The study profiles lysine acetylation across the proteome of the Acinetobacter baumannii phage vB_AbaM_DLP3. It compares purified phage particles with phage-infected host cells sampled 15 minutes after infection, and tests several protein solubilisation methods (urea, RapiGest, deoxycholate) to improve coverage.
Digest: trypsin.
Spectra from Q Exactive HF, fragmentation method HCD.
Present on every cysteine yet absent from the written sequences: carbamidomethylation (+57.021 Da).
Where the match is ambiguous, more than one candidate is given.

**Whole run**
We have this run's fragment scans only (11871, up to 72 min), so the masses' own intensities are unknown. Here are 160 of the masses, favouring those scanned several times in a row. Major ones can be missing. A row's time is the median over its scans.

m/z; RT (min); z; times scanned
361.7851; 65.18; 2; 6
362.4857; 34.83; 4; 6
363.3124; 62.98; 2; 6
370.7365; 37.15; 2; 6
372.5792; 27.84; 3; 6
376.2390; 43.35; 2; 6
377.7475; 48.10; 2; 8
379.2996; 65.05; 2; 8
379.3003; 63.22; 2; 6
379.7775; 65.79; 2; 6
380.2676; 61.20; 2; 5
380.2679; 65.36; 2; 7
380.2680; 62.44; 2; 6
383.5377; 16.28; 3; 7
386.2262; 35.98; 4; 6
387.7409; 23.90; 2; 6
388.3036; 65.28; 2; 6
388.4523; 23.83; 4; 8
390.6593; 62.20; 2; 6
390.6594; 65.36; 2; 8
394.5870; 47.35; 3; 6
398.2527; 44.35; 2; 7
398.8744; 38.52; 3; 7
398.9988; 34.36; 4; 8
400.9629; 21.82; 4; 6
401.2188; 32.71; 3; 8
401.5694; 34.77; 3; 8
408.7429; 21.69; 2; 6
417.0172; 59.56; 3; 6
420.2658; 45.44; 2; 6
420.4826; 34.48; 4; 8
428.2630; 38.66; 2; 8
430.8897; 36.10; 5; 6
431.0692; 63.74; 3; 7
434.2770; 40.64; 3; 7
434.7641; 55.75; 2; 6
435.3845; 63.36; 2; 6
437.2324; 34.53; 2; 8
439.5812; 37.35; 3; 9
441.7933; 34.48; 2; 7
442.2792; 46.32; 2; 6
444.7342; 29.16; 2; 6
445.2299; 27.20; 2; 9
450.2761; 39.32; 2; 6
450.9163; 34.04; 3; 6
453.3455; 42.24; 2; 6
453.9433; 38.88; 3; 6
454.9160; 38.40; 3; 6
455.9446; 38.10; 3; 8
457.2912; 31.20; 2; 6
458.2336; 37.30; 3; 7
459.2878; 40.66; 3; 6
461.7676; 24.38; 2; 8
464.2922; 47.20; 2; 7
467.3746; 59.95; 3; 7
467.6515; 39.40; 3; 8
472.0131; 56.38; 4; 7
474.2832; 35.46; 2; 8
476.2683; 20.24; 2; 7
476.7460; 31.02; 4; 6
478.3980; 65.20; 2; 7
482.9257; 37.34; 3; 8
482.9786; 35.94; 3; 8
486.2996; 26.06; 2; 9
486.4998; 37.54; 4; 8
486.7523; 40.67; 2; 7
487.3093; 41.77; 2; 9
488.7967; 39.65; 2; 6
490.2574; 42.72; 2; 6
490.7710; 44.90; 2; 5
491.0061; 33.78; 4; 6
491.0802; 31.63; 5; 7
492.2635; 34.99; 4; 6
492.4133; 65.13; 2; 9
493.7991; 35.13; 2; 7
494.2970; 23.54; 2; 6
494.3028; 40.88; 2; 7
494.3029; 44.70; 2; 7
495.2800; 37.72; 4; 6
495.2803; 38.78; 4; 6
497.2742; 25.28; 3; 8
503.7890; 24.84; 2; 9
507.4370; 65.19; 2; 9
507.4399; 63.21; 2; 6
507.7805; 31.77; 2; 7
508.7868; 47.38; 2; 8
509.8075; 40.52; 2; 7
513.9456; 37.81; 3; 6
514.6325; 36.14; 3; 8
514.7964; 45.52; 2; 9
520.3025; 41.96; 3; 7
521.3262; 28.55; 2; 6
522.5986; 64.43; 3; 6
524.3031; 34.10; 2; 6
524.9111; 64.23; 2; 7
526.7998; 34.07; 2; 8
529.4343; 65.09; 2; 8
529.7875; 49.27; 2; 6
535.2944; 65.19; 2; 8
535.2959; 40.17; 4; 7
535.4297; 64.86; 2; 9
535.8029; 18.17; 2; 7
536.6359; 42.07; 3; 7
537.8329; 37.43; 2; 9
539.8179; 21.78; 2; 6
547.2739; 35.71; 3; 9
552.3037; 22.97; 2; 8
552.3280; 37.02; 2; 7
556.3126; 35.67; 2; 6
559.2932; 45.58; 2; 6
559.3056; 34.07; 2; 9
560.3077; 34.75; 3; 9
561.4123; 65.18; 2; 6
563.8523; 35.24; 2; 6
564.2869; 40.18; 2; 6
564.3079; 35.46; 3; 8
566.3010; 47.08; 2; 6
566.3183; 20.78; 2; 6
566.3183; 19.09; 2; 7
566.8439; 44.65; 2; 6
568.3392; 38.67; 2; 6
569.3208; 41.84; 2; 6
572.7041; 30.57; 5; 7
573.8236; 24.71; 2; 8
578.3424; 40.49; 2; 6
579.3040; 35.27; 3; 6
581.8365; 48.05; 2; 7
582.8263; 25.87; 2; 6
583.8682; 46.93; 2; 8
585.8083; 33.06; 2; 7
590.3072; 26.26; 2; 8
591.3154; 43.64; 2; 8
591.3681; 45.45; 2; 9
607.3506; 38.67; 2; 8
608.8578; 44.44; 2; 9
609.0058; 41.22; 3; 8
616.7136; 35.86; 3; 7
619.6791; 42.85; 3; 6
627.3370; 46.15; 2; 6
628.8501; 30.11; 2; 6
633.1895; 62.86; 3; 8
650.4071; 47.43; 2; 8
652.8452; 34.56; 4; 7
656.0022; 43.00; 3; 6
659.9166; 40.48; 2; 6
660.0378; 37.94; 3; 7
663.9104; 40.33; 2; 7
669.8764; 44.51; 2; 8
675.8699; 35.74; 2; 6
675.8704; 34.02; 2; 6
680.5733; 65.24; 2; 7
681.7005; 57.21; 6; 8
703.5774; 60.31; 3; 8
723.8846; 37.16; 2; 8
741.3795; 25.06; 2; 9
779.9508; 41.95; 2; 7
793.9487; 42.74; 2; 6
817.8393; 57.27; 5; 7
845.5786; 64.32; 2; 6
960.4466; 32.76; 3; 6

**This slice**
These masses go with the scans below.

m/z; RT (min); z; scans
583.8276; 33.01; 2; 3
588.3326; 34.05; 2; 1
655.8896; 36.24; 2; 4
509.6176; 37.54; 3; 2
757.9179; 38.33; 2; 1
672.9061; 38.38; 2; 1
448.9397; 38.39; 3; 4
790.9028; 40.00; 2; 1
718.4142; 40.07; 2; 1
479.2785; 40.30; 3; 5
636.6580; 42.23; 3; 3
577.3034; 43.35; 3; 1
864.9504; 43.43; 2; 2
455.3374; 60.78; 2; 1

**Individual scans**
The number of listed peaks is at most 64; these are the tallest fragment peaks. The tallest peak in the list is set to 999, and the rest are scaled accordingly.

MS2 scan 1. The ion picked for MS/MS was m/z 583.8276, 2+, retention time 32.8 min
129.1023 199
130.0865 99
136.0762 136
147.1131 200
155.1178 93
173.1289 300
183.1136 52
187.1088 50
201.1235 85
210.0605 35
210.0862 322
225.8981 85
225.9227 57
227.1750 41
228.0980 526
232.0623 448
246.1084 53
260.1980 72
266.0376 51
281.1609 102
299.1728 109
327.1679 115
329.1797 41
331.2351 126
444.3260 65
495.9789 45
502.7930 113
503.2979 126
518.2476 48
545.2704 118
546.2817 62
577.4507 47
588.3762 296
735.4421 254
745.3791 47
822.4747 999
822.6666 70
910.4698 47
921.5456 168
Suggested sequence: GSTVSFGSIAIK (confidence 99%)
Ions assigned:
* 129.1023 = y1-H2O+
* 130.0865 = y1-NH3+
* 147.1131 = y1+
* 173.1289 = internal TV-CO
* 183.1136 = internal TV-H2O
* 187.1088 = internal VS
* 201.1235 = internal TV
* 228.0980 = b3-H2O+
* 246.1084 = b3+
* 260.1980 = y2+
* 327.1679 = b4-H2O+
* 331.2351 = y3+
* 502.7930 = y10-H2O++
* 503.2979 = y10-H2O++ iso1
* 588.3762 = y6+
* 735.4421 = y7+
* 822.4747 = y8+
* 921.5456 = y9+

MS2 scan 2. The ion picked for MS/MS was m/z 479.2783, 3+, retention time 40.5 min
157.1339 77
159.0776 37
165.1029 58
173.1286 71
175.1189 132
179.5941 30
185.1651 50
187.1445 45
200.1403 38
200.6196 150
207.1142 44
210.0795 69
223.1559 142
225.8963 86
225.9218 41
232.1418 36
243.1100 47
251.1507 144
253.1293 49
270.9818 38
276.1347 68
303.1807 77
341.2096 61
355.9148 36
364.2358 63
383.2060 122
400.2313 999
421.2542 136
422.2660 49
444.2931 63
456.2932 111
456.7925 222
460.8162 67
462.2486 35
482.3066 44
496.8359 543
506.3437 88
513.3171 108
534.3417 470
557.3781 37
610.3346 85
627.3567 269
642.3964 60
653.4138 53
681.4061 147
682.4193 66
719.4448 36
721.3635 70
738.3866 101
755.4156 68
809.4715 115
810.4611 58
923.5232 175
Suggested sequence: HILGLFQNLPGAR (confidence 99%)
Ions assigned:
* 175.1189 = y1+
* 200.6196 = y4++
* 223.1559 = a2+
* 243.1100 = internal QN
* 251.1507 = b2+
* 276.1347 = internal FQ
* 303.1807 = y3+
* 341.2096 = b6++
* 364.2358 = b3+
* 383.2060 = y4-NH3+
* 400.2313 = y4+
* 421.2542 = b4+
* 506.3437 = a5+
* 513.3171 = y5+
* 534.3417 = b5+
* 610.3346 = y6-NH3+
* 627.3567 = y6+
* 653.4138 = a6+
* 681.4061 = b6+
* 738.3866 = y7-NH3+
* 755.4156 = y7+
* 809.4715 = b7+
* 923.5232 = b8+

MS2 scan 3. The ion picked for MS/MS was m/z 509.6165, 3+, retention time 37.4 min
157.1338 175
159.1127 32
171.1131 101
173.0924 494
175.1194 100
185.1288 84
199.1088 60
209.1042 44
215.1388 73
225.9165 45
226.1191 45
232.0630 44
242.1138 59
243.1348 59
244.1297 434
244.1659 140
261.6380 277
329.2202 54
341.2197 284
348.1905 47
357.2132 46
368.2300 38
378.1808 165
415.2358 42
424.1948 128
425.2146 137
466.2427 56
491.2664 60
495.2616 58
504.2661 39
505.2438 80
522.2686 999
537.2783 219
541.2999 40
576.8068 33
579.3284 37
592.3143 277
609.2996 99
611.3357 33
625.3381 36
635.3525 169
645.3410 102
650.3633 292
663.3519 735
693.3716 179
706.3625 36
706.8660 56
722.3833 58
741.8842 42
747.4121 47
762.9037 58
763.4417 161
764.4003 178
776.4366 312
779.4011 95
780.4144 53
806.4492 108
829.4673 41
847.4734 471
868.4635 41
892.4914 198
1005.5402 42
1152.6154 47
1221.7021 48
Suggested sequence: SQHALLLELPSYR (confidence 99%)
Ions assigned:
* 175.1194 = y1+
* 261.6380 = y4++
* 424.1948 = b4+
* 425.2146 = y3+
* 505.2438 = y4-NH3+
* 522.2686 = y4+
* 537.2783 = b5+
* 579.3284 = y10-NH3++
* 635.3525 = y5+
* 650.3633 = b6+
* 763.4417 = b7+
* 764.4003 = y6+
* 892.4914 = b8+
Likely interfering peptide: SVAHALNILNFSNK (3+), giving y3+ 348.1905, b5+ 466.2427, y5+ 609.2996, b7+ 693.3716, y6+ 722.3833, b8+ 806.4492

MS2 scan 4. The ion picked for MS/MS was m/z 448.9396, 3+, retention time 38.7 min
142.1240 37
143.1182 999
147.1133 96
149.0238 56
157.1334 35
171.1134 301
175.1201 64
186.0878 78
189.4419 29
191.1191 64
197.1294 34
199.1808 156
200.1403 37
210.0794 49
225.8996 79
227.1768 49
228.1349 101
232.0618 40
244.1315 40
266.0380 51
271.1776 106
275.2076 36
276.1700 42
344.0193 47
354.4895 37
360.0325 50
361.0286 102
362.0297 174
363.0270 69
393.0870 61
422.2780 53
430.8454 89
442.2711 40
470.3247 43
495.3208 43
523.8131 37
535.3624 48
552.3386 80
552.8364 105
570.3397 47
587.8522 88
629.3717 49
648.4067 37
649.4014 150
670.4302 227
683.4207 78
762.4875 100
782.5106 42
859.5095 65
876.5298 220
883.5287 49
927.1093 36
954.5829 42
Suggested sequence: GLAGGLNINLFKK (confidence 99%)
Ions assigned:
* 143.1182 = a2+
* 147.1133 = y1+
* 171.1134 = b2+
* 186.0878 = internal AGG
* 200.1403 = internal LN-CO
* 228.1349 = internal LN
* 275.2076 = y2+
* 276.1700 = internal FK
* 422.2780 = y3+
* 535.3624 = y4+
* 552.3386 = y10++
* 552.8364 = y10++ iso1
* 587.8522 = y11++
* 649.4014 = y5+
* 762.4875 = y6+
* 859.5095 = y7-NH3+
* 876.5298 = y7+

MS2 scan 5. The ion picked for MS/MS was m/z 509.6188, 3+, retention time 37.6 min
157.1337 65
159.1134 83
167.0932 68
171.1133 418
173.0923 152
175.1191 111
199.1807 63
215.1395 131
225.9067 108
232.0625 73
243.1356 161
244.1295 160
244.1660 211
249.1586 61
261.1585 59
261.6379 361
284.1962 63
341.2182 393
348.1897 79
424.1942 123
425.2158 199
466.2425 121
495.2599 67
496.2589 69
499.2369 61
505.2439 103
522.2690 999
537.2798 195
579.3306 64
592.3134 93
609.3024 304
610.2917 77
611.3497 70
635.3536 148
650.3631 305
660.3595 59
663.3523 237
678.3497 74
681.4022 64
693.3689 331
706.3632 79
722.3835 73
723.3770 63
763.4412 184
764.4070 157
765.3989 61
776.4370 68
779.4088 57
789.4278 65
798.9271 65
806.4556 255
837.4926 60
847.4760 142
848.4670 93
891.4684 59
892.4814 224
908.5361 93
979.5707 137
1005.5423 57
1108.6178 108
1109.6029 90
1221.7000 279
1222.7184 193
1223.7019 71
Same precursor as scan 3 and at about the same time. Recurring here: that scan's b5+, b6+, b7+, y1+, y3+, y4+, y4++ and y5+.
Suggested sequence: SQHALLLELPSYR (confidence 99%)
Ions assigned:
* 175.1191 = y1+
* 261.6379 = y4++
* 424.1942 = b4+
* 425.2158 = y3+
* 505.2439 = y4-NH3+
* 522.2690 = y4+
* 537.2798 = b5+
* 579.3306 = y10-NH3++
* 635.3536 = y5+
* 650.3631 = b6+
* 763.4412 = b7+

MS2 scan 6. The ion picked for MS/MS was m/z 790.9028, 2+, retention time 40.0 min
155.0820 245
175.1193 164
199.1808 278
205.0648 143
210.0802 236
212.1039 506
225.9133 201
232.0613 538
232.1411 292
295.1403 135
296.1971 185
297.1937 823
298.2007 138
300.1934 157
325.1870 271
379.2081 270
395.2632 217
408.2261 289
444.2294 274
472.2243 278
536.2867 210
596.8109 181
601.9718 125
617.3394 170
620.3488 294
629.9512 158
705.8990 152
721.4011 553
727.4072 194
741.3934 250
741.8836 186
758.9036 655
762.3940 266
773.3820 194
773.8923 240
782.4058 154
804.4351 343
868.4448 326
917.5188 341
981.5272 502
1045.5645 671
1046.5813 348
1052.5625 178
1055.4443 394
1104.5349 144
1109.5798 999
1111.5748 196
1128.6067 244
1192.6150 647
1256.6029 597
Suggested sequence: GPGLM(ox)GALM(ox)TGALFGR (confidence 99%)
Ions assigned:
* 155.0820 = b2+
* 175.1193 = y1+
* 212.1039 = b3+
* 232.1411 = y2+
* 297.1937 = a4+
* 325.1870 = b4+
* 379.2081 = y3+
* 408.2261 = b5-CH4SO+
* 444.2294 = a5+
* 472.2243 = b5+
* 536.2867 = b7-CH4SO+
* 620.3488 = y6+
* 721.4011 = y7+
* 758.9036 = parent-CH4SO++
* 762.3940 = y15++
* 804.4351 = y8-CH4SO+
* 868.4448 = y8+
* 917.5188 = y9-CH4SO+
* 981.5272 = y9+
* 1052.5625 = y10+
* 1109.5798 = y11+
* 1192.6150 = y12-CH4SO+
* 1256.6029 = y12+

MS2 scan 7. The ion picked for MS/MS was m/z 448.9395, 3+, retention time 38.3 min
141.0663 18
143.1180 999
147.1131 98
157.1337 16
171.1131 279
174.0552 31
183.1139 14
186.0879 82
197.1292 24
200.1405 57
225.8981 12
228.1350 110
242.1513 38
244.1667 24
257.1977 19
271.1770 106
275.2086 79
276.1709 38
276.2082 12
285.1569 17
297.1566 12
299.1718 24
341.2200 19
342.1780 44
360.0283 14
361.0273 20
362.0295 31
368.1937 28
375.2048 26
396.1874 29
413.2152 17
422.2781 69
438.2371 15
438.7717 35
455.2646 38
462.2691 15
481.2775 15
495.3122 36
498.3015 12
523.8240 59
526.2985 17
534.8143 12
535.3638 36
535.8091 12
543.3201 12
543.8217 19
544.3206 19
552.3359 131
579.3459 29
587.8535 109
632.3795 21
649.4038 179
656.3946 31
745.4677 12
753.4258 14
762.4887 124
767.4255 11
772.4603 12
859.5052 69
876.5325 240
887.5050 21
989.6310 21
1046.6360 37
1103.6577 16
Same precursor as scan 4 and at about the same time. Recurring here: scan 4's y2+, y3+, y4+, y5+, y6+, y7+, y10++ and y11++.
Suggested sequence: GLAGGLNINLFKK (confidence 99%)
Ions assigned:
* 143.1180 = a2+
* 147.1131 = y1+
* 171.1131 = b2+
* 186.0879 = internal AGG
* 200.1405 = internal LN-CO
* 228.1350 = internal LN
* 242.1513 = b3+
* 257.1977 = y2-H2O+
* 271.1770 = a4+
* 275.2086 = y2+
* 276.1709 = internal FK
* 285.1569 = internal GLN
* 299.1718 = b4+
* 341.2200 = internal LNI
* 342.1780 = internal NIN
* 375.2048 = internal NLF
* 422.2781 = y3+
* 438.7717 = y7++
* 455.2646 = internal LNIN
* 495.3122 = y8++
* 523.8240 = y9++
* 535.3638 = y4+
* 543.8217 = y10-NH3++
* 544.3206 = y10-NH3++ iso1
* 552.3359 = y10++
* 579.3459 = y11-NH3++
* 587.8535 = y11++
* 632.3795 = y5-NH3+
* 649.4038 = y5+
* 745.4677 = y6-NH3+
* 762.4887 = y6+
* 859.5052 = y7-NH3+
* 876.5325 = y7+
* 1046.6360 = y9+
* 1103.6577 = y10+

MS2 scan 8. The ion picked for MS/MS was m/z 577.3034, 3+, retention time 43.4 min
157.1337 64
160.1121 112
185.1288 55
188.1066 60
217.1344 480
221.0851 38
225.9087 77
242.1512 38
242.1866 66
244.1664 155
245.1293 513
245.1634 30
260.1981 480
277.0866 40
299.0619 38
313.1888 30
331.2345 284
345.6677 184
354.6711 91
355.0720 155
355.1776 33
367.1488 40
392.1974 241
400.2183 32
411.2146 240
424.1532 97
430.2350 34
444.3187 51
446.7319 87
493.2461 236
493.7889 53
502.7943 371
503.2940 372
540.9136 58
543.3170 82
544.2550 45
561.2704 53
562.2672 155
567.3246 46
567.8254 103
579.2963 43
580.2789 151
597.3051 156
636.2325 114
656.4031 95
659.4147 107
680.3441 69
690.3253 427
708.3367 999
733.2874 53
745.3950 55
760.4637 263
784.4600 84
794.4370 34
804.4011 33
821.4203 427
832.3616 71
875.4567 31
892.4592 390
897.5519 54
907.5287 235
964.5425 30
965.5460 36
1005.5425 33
Suggested sequence: M(ox)EFPDPVIQLAVEPK as its M+1 isotope (confidence 90%)
Ions assigned:
* 244.1664 = y2+
* 277.0866 = b2+
* 424.1532 = b3+
* 543.3170 = y5+
* 636.2325 = b5+
* 656.4031 = y6+
* 733.2874 = b6+
* 784.4600 = y7+
* 832.3616 = b7+
* 897.5519 = y8+

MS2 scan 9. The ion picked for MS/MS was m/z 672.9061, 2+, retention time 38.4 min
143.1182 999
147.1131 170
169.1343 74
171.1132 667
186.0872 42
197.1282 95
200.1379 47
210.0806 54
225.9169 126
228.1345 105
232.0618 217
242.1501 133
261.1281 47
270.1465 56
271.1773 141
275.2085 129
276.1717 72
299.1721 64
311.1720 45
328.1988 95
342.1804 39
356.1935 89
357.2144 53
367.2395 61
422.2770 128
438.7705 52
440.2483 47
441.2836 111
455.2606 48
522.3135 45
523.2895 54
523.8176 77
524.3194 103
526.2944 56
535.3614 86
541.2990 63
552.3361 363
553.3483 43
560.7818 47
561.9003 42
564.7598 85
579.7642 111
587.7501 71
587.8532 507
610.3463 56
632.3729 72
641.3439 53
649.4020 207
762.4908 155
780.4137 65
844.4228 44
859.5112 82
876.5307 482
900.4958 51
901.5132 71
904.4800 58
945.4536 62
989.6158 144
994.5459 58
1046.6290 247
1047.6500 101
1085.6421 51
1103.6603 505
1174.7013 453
Same neutral mass as scan 4, in a different charge state and at about the same time. Recurring here: scan 4's y2+, y3+, y4+, y5+, y6+, y7+, y10++ and y11++.
Suggested sequence: GLAGGLNINLFKK (confidence 99%)
Ions assigned:
* 143.1182 = a2+
* 147.1131 = y1+
* 171.1132 = b2+
* 186.0872 = internal AGG
* 200.1379 = internal LN-CO
* 228.1345 = internal LN
* 242.1501 = b3+
* 271.1773 = a4+
* 275.2085 = y2+
* 276.1717 = internal FK
* 299.1721 = b4+
* 328.1988 = a5+
* 342.1804 = internal NIN
* 356.1935 = b5+
* 422.2770 = y3+
* 438.7705 = y7++
* 455.2606 = internal LNIN
* 523.8176 = y9++
* 535.3614 = y4+
* 552.3361 = y10++
* 587.8532 = y11++
* 632.3729 = y5-NH3+
* 649.4020 = y5+
* 762.4908 = y6+
* 859.5112 = y7-NH3+
* 876.5307 = y7+
* 989.6158 = y8+
* 1046.6290 = y9+
* 1103.6603 = y10+
* 1174.7013 = y11+

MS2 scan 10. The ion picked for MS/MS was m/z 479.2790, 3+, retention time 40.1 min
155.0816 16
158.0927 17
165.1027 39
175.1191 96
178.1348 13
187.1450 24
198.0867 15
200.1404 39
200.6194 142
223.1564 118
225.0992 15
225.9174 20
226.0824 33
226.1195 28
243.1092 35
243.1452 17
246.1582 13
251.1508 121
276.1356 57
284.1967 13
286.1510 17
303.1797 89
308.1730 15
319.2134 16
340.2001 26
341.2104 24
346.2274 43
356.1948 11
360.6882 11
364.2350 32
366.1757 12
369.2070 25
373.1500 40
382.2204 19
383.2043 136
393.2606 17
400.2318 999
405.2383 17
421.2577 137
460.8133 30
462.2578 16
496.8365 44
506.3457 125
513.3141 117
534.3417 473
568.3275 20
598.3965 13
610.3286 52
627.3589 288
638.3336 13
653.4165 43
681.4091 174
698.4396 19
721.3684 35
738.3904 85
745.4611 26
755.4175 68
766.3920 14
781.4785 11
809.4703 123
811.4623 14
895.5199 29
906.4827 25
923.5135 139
The same precursor as scan 2 and at about the same time. Shared peaks include scan 2's b8+, y1+, y3+, y4+, y4++, y5+, y6+ and y7+.
Suggested sequence: HILGLFQNLPGAR (confidence 99%)
Ions assigned:
* 155.0816 = internal PG
* 158.0927 = y1-NH3+
* 175.1191 = y1+
* 200.6194 = y4++
* 223.1564 = a2+
* 226.1195 = internal PGA
* 243.1092 = internal QN
* 246.1582 = y2+
* 251.1508 = b2+
* 276.1356 = internal FQ
* 284.1967 = internal ILG
* 286.1510 = y3-NH3+
* 303.1797 = y3+
* 341.2104 = b6++
* 346.2274 = b3-H2O+
* 356.1948 = internal QNL
* 364.2350 = b3+
* 382.2204 = y4-H2O+
* 383.2043 = y4-NH3+
* 393.2606 = a4+
* 400.2318 = y4+
* 405.2383 = b7++
* 421.2577 = b4+
* 462.2578 = b8++
* 506.3457 = a5+
* 513.3141 = y5+
* 534.3417 = b5+
* 610.3286 = y6-NH3+
* 627.3589 = y6+
* 653.4165 = a6+
* 681.4091 = b6+
* 738.3904 = y7-NH3+
* 755.4175 = y7+
* 781.4785 = a7+
* 809.4703 = b7+
* 895.5199 = a8+
* 906.4827 = b8-NH3+
* 923.5135 = b8+

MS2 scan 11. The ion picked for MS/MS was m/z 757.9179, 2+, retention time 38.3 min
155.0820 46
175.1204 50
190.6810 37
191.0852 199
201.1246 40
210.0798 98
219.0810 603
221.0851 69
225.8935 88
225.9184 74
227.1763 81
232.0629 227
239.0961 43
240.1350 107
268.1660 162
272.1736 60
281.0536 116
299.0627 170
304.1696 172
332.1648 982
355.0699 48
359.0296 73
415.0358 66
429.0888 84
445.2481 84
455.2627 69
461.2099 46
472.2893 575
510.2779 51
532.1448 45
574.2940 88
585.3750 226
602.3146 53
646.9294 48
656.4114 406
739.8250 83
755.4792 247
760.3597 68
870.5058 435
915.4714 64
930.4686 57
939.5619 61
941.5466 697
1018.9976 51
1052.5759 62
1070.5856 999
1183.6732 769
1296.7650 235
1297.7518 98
Suggested sequence: M(ox)ALLEADVALPVTR (confidence 99%)
Ions assigned:
* 155.0820 = b2-CH4SO+
* 175.1204 = y1+
* 191.0852 = a2+
* 201.1246 = internal VT
* 219.0810 = b2+
* 227.1763 = internal LL
* 268.1660 = b3-CH4SO+
* 304.1696 = a3+
* 332.1648 = b3+
* 445.2481 = b4+
* 455.2627 = y4-NH3+
* 472.2893 = y4+
* 574.2940 = b5+
* 585.3750 = y5+
* 656.4114 = y6+
* 755.4792 = y7+
* 760.3597 = b7+
* 870.5058 = y8+
* 930.4686 = b9+
* 941.5466 = y9+
* 1052.5759 = y10-H2O+
* 1070.5856 = y10+
* 1183.6732 = y11+
* 1296.7650 = y12+

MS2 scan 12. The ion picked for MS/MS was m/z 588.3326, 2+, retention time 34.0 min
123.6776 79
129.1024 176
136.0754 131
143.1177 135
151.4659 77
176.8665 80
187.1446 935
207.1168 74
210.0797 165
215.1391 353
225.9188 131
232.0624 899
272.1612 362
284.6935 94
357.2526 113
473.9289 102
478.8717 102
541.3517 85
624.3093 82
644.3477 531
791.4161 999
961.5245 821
Suggested sequence: TIGIFGGGQLGR (confidence 90%)
Ions assigned:
* 187.1446 = a2+
* 215.1391 = b2+
* 272.1612 = b3+
* 644.3477 = y7+
* 791.4161 = y8+
* 961.5245 = y10+

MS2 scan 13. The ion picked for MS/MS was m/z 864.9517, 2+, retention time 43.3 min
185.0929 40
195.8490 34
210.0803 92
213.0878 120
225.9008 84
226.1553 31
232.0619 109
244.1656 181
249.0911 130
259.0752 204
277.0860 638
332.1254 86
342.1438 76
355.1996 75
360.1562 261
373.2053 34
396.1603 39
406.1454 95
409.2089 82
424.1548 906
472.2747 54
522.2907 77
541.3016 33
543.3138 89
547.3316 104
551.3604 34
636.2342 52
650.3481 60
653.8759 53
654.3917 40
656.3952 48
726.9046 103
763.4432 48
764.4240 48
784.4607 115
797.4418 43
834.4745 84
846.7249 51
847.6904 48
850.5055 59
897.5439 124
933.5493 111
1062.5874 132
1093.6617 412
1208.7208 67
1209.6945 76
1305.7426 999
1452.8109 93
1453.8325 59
Suggested sequence: M(ox)EFPDPVIQLAVEPK (confidence 99%)
Ions assigned:
* 213.0878 = b2-CH4SO+
* 226.1553 = y2-H2O+
* 244.1656 = y2+
* 249.0911 = a2+
* 259.0752 = b2-H2O+
* 277.0860 = b2+
* 355.1996 = y3-H2O+
* 360.1562 = b3-CH4SO+
* 373.2053 = y3+
* 396.1603 = a3+
* 406.1454 = b3-H2O+
* 409.2089 = internal PDPV
* 424.1548 = b3+
* 472.2747 = y4+
* 522.2907 = internal PDPVI
* 543.3138 = y5+
* 547.3316 = y10++
* 636.2342 = b5+
* 650.3481 = internal PDPVIQ
* 656.3952 = y6+
* 726.9046 = y13++
* 784.4607 = y7+
* 897.5439 = y8+
* 1093.6617 = y10+
* 1305.7426 = y12+
* 1452.8109 = y13+

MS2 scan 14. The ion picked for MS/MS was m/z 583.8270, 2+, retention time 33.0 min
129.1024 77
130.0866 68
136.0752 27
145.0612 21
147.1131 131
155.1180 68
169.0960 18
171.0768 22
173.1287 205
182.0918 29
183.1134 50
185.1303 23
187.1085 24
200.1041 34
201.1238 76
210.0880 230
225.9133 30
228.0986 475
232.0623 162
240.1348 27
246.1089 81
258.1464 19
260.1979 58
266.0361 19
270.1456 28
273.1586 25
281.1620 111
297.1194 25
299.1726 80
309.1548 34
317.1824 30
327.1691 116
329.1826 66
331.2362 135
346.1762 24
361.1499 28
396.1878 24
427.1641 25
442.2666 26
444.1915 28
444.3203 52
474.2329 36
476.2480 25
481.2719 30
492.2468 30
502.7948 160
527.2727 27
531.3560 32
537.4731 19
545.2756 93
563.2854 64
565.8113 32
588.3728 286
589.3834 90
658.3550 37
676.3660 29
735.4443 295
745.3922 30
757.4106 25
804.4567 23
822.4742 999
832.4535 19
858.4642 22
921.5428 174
The same precursor as scan 1 and at about the same time. Recurring here: that scan's b3+, y1+, y2+, y3+, y6+, y7+, y8+ and y9+.
Suggested sequence: GSTVSFGSIAIK (confidence 99%)
Ions assigned:
* 129.1024 = y1-H2O+
* 130.0866 = y1-NH3+
* 145.0612 = b2+
* 147.1131 = y1+
* 169.0960 = internal VS-H2O
* 173.1287 = internal TV-CO
* 183.1134 = internal TV-H2O
* 185.1303 = internal IA
* 187.1085 = internal VS
* 201.1238 = internal TV
* 228.0986 = b3-H2O+
* 240.1348 = internal GSI-H2O
* 246.1089 = b3+
* 258.1464 = internal GSI
* 260.1979 = y2+
* 327.1691 = b4-H2O+
* 329.1826 = internal GSIA
* 331.2362 = y3+
* 444.3203 = y4+
* 502.7948 = y10-H2O++
* 531.3560 = y5+
* 588.3728 = y6+
* 735.4443 = y7+
* 804.4567 = y8-H2O+
* 822.4742 = y8+
* 921.5428 = y9+

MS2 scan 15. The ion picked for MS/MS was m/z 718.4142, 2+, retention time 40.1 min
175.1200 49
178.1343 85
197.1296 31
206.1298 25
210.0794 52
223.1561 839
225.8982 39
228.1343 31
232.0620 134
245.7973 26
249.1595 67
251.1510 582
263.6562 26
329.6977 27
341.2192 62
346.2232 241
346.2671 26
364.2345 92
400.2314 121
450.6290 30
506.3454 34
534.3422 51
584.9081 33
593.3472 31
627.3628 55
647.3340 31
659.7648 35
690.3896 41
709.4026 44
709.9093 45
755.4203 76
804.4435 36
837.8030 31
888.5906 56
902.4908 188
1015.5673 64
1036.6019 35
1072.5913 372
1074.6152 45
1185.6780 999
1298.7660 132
Same neutral mass as scan 2, in a different charge state and at about the same time. Recurring here: that scan's b2+, b3+, b5+, y1+, y4+, y6+ and y7+.
Suggested sequence: HILGLFQNLPGAR (confidence 99%)
Ions assigned:
* 175.1200 = y1+
* 223.1561 = a2+
* 228.1343 = internal NL
* 251.1510 = b2+
* 346.2232 = b3-H2O+
* 364.2345 = b3+
* 400.2314 = y4+
* 506.3454 = a5+
* 534.3422 = b5+
* 593.3472 = y11++
* 627.3628 = y6+
* 709.4026 = parent-H2O++
* 709.9093 = parent-NH3++
* 755.4203 = y7+
* 902.4908 = y8+
* 1015.5673 = y9+
* 1036.6019 = b9+
* 1072.5913 = y10+
* 1185.6780 = y11+
* 1298.7660 = y12+

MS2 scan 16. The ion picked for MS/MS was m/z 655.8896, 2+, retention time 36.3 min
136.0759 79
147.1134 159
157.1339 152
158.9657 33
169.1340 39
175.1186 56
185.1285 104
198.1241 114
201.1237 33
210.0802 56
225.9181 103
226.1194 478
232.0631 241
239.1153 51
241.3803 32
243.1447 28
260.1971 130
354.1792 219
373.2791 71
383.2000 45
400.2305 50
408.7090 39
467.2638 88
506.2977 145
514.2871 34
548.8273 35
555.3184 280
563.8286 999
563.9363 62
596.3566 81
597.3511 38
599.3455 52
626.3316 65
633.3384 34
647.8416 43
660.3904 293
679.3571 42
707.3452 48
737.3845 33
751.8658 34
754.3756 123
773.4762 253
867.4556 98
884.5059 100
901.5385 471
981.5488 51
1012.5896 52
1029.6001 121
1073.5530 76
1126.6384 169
Suggested sequence: LAPQQISAEILK (confidence 99%)
Ions assigned:
* 147.1134 = y1+
* 157.1339 = a2+
* 185.1285 = b2+
* 198.1241 = internal PQ-CO
* 201.1237 = internal IS
* 226.1194 = internal PQ
* 260.1971 = y2+
* 354.1792 = internal PQQ
* 373.2791 = y3+
* 467.2638 = internal PQQI
* 506.2977 = y9-H2O++
* 555.3184 = y10-NH3++
* 563.8286 = y10++
* 599.3455 = y11++
* 660.3904 = y6+
* 773.4762 = y7+
* 884.5059 = y8-NH3+
* 901.5385 = y8+
* 1029.6001 = y9+
* 1126.6384 = y10+

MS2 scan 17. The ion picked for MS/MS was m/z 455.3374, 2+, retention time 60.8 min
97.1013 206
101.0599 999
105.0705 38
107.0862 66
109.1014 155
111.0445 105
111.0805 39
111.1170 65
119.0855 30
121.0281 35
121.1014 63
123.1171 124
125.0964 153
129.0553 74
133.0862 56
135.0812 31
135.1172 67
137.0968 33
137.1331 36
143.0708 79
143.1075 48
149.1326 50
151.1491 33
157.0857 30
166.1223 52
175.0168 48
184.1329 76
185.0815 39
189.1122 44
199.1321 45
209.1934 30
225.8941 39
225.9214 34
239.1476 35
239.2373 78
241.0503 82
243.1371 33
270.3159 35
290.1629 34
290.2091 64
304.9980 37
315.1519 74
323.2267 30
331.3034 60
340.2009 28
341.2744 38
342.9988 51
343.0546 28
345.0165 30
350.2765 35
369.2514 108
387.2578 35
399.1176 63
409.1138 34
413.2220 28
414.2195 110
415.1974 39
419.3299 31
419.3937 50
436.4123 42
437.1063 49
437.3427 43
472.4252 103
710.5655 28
Suggested sequence: unknown

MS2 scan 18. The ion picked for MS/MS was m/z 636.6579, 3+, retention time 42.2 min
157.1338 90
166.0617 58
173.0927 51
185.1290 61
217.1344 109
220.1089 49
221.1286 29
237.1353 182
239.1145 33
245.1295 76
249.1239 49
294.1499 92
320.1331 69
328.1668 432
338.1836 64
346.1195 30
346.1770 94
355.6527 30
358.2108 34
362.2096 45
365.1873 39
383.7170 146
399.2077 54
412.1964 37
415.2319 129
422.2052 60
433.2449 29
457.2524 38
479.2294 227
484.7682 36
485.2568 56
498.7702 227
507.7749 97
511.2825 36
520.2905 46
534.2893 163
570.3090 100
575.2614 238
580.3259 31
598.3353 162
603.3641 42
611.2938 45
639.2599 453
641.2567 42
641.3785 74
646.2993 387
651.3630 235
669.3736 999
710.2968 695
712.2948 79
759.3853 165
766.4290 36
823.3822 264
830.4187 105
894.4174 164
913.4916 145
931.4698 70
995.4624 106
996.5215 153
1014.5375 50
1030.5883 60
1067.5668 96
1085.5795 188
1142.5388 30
Suggested sequence: VHTFLAPFTALACGGAM(ox)K (confidence 99%)
Ions assigned:
* 157.1338 = internal LA-CO
* 173.0927 = internal TA
* 185.1290 = internal LA
* 217.1344 = internal PF-CO
* 221.1286 = internal TF-CO
* 237.1353 = b2+
* 239.1145 = internal HT
* 245.1295 = internal PF
* 249.1239 = internal TF
* 294.1499 = y2+
* 320.1331 = y6++
* 328.1668 = internal PFT-H2O
* 338.1836 = b3+
* 346.1195 = internal ACGG
* 346.1770 = internal PFT
* 355.6527 = y7++
* 358.2108 = y4-CH4SO+
* 362.2096 = internal TFL
* 365.1873 = y3+
* 383.7170 = b7++
* 412.1964 = y8++
* 415.2319 = y5-CH4SO+
* 422.2052 = y4+
* 433.2449 = internal TFLA
* 457.2524 = b8++
* 479.2294 = y5+
* 485.2568 = b4+
* 498.7702 = b9-H2O++
* 507.7749 = b9++
* 534.2893 = b10-H2O++
* 575.2614 = y6-CH4SO+
* 580.3259 = b5-H2O+
* 598.3353 = b5+
* 611.2938 = y12-H2O++
* 639.2599 = y6+
* 641.3785 = a6+
* 646.2993 = y7-CH4SO+
* 651.3630 = b6-H2O+
* 669.3736 = b6+
* 710.2968 = y7+
* 759.3853 = y8-CH4SO+
* 766.4290 = b7+
* 823.3822 = y8+
* 830.4187 = y9-CH4SO+
* 894.4174 = y9+
* 913.4916 = b8+
* 931.4698 = y10-CH4SO+
* 995.4624 = y10+
* 996.5215 = b9-H2O+
* 1014.5375 = b9+
* 1067.5668 = b10-H2O+
* 1085.5795 = b10+
* 1142.5388 = y11+

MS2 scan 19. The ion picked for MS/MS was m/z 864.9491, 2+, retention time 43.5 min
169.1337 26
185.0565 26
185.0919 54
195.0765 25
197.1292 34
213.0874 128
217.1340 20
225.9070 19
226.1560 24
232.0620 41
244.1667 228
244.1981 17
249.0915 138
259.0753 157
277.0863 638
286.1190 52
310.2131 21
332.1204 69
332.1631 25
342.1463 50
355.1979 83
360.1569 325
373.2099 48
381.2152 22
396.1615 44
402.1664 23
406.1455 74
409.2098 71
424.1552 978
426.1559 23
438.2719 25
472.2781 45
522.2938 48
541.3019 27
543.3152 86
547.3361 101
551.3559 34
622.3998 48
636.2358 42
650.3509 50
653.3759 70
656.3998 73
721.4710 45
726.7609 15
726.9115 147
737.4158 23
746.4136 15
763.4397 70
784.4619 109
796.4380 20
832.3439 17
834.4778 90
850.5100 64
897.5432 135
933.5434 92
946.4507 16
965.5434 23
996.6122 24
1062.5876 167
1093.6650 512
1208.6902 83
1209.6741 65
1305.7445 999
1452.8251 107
Same precursor as scan 13 and at about the same time. The peaks in common include that scan's y6+, y7+, y8+, y10+, y10++, y12+, y13+ and y13++.
Suggested sequence: M(ox)EFPDPVIQLAVEPK (confidence 99%)
Ions assigned:
* 169.1337 = internal PV-CO
* 197.1292 = internal PV
* 213.0874 = b2-CH4SO+
* 226.1560 = y2-H2O+
* 244.1667 = y2+
* 249.0915 = a2+
* 259.0753 = b2-H2O+
* 277.0863 = b2+
* 310.2131 = internal PVI
* 355.1979 = y3-H2O+
* 360.1569 = b3-CH4SO+
* 373.2099 = y3+
* 396.1615 = a3+
* 406.1455 = b3-H2O+
* 409.2098 = internal PDPV
* 424.1552 = b3+
* 438.2719 = internal PVIQ
* 472.2781 = y4+
* 522.2938 = internal PDPVI
* 543.3152 = y5+
* 547.3361 = y10++
* 551.3559 = internal PVIQL
* 636.2358 = b5+
* 650.3509 = internal PDPVIQ
* 653.3759 = y12++
* 656.3998 = y6+
* 726.9115 = y13++
* 784.4619 = y7+
* 897.5432 = y8+
* 996.6122 = y9+
* 1093.6650 = y10+
* 1208.6902 = y11+
* 1305.7445 = y12+
* 1452.8251 = y13+

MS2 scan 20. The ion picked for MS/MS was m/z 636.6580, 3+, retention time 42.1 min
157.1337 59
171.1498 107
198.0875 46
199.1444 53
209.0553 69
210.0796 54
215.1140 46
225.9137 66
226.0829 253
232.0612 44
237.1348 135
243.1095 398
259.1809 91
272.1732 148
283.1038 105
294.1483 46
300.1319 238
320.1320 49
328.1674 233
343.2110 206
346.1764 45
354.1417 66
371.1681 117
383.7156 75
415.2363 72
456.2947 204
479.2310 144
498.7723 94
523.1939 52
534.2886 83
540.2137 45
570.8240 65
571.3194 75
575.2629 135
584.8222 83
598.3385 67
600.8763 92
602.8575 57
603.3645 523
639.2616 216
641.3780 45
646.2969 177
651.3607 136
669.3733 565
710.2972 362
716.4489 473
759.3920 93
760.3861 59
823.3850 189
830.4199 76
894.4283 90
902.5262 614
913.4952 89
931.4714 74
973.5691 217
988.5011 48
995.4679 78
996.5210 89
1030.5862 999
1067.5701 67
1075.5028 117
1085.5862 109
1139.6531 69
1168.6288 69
The same precursor as scan 18 and at about the same time. The peaks in common include scan 18's y2+, y5+, y6+, y6++, y7+, y8+, y9+ and y10+.
Suggested sequence: VHTFLAPFTALACGGAM(ox)K (confidence 99%)
Ions assigned:
* 237.1348 = b2+
* 294.1483 = y2+
* 320.1320 = y6++
* 328.1674 = internal PFT-H2O
* 346.1764 = internal PFT
* 383.7156 = b7++
* 479.2310 = y5+
* 498.7723 = b9-H2O++
* 534.2886 = b10-H2O++
* 575.2629 = y6-CH4SO+
* 598.3385 = b5+
* 639.2616 = y6+
* 641.3780 = a6+
* 646.2969 = y7-CH4SO+
* 651.3607 = b6-H2O+
* 669.3733 = b6+
* 710.2972 = y7+
* 823.3850 = y8+
* 830.4199 = y9-CH4SO+
* 894.4283 = y9+
* 913.4952 = b8+
* 931.4714 = y10-CH4SO+
* 995.4679 = y10+
* 996.5210 = b9-H2O+
* 1067.5701 = b10-H2O+
* 1085.5862 = b10+

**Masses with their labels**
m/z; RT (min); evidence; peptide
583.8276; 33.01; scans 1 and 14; GSTVSFGSIAIK
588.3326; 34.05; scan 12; TIGIFGGGQLGR
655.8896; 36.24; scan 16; LAPQQISAEILK
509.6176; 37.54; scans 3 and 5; SQHALLLELPSYR
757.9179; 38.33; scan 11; M(ox)ALLEADVALPVTR
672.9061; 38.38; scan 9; GLAGGLNINLFKK
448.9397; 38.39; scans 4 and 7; GLAGGLNINLFKK
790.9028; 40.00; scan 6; GPGLM(ox)GALM(ox)TGALFGR
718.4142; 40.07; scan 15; HILGLFQNLPGAR
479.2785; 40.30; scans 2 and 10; HILGLFQNLPGAR
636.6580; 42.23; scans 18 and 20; VHTFLAPFTALACGGAM(ox)K
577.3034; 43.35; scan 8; M(ox)EFPDPVIQLAVEPK as its M+1 isotope
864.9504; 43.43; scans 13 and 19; M(ox)EFPDPVIQLAVEPK
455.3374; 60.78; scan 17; no label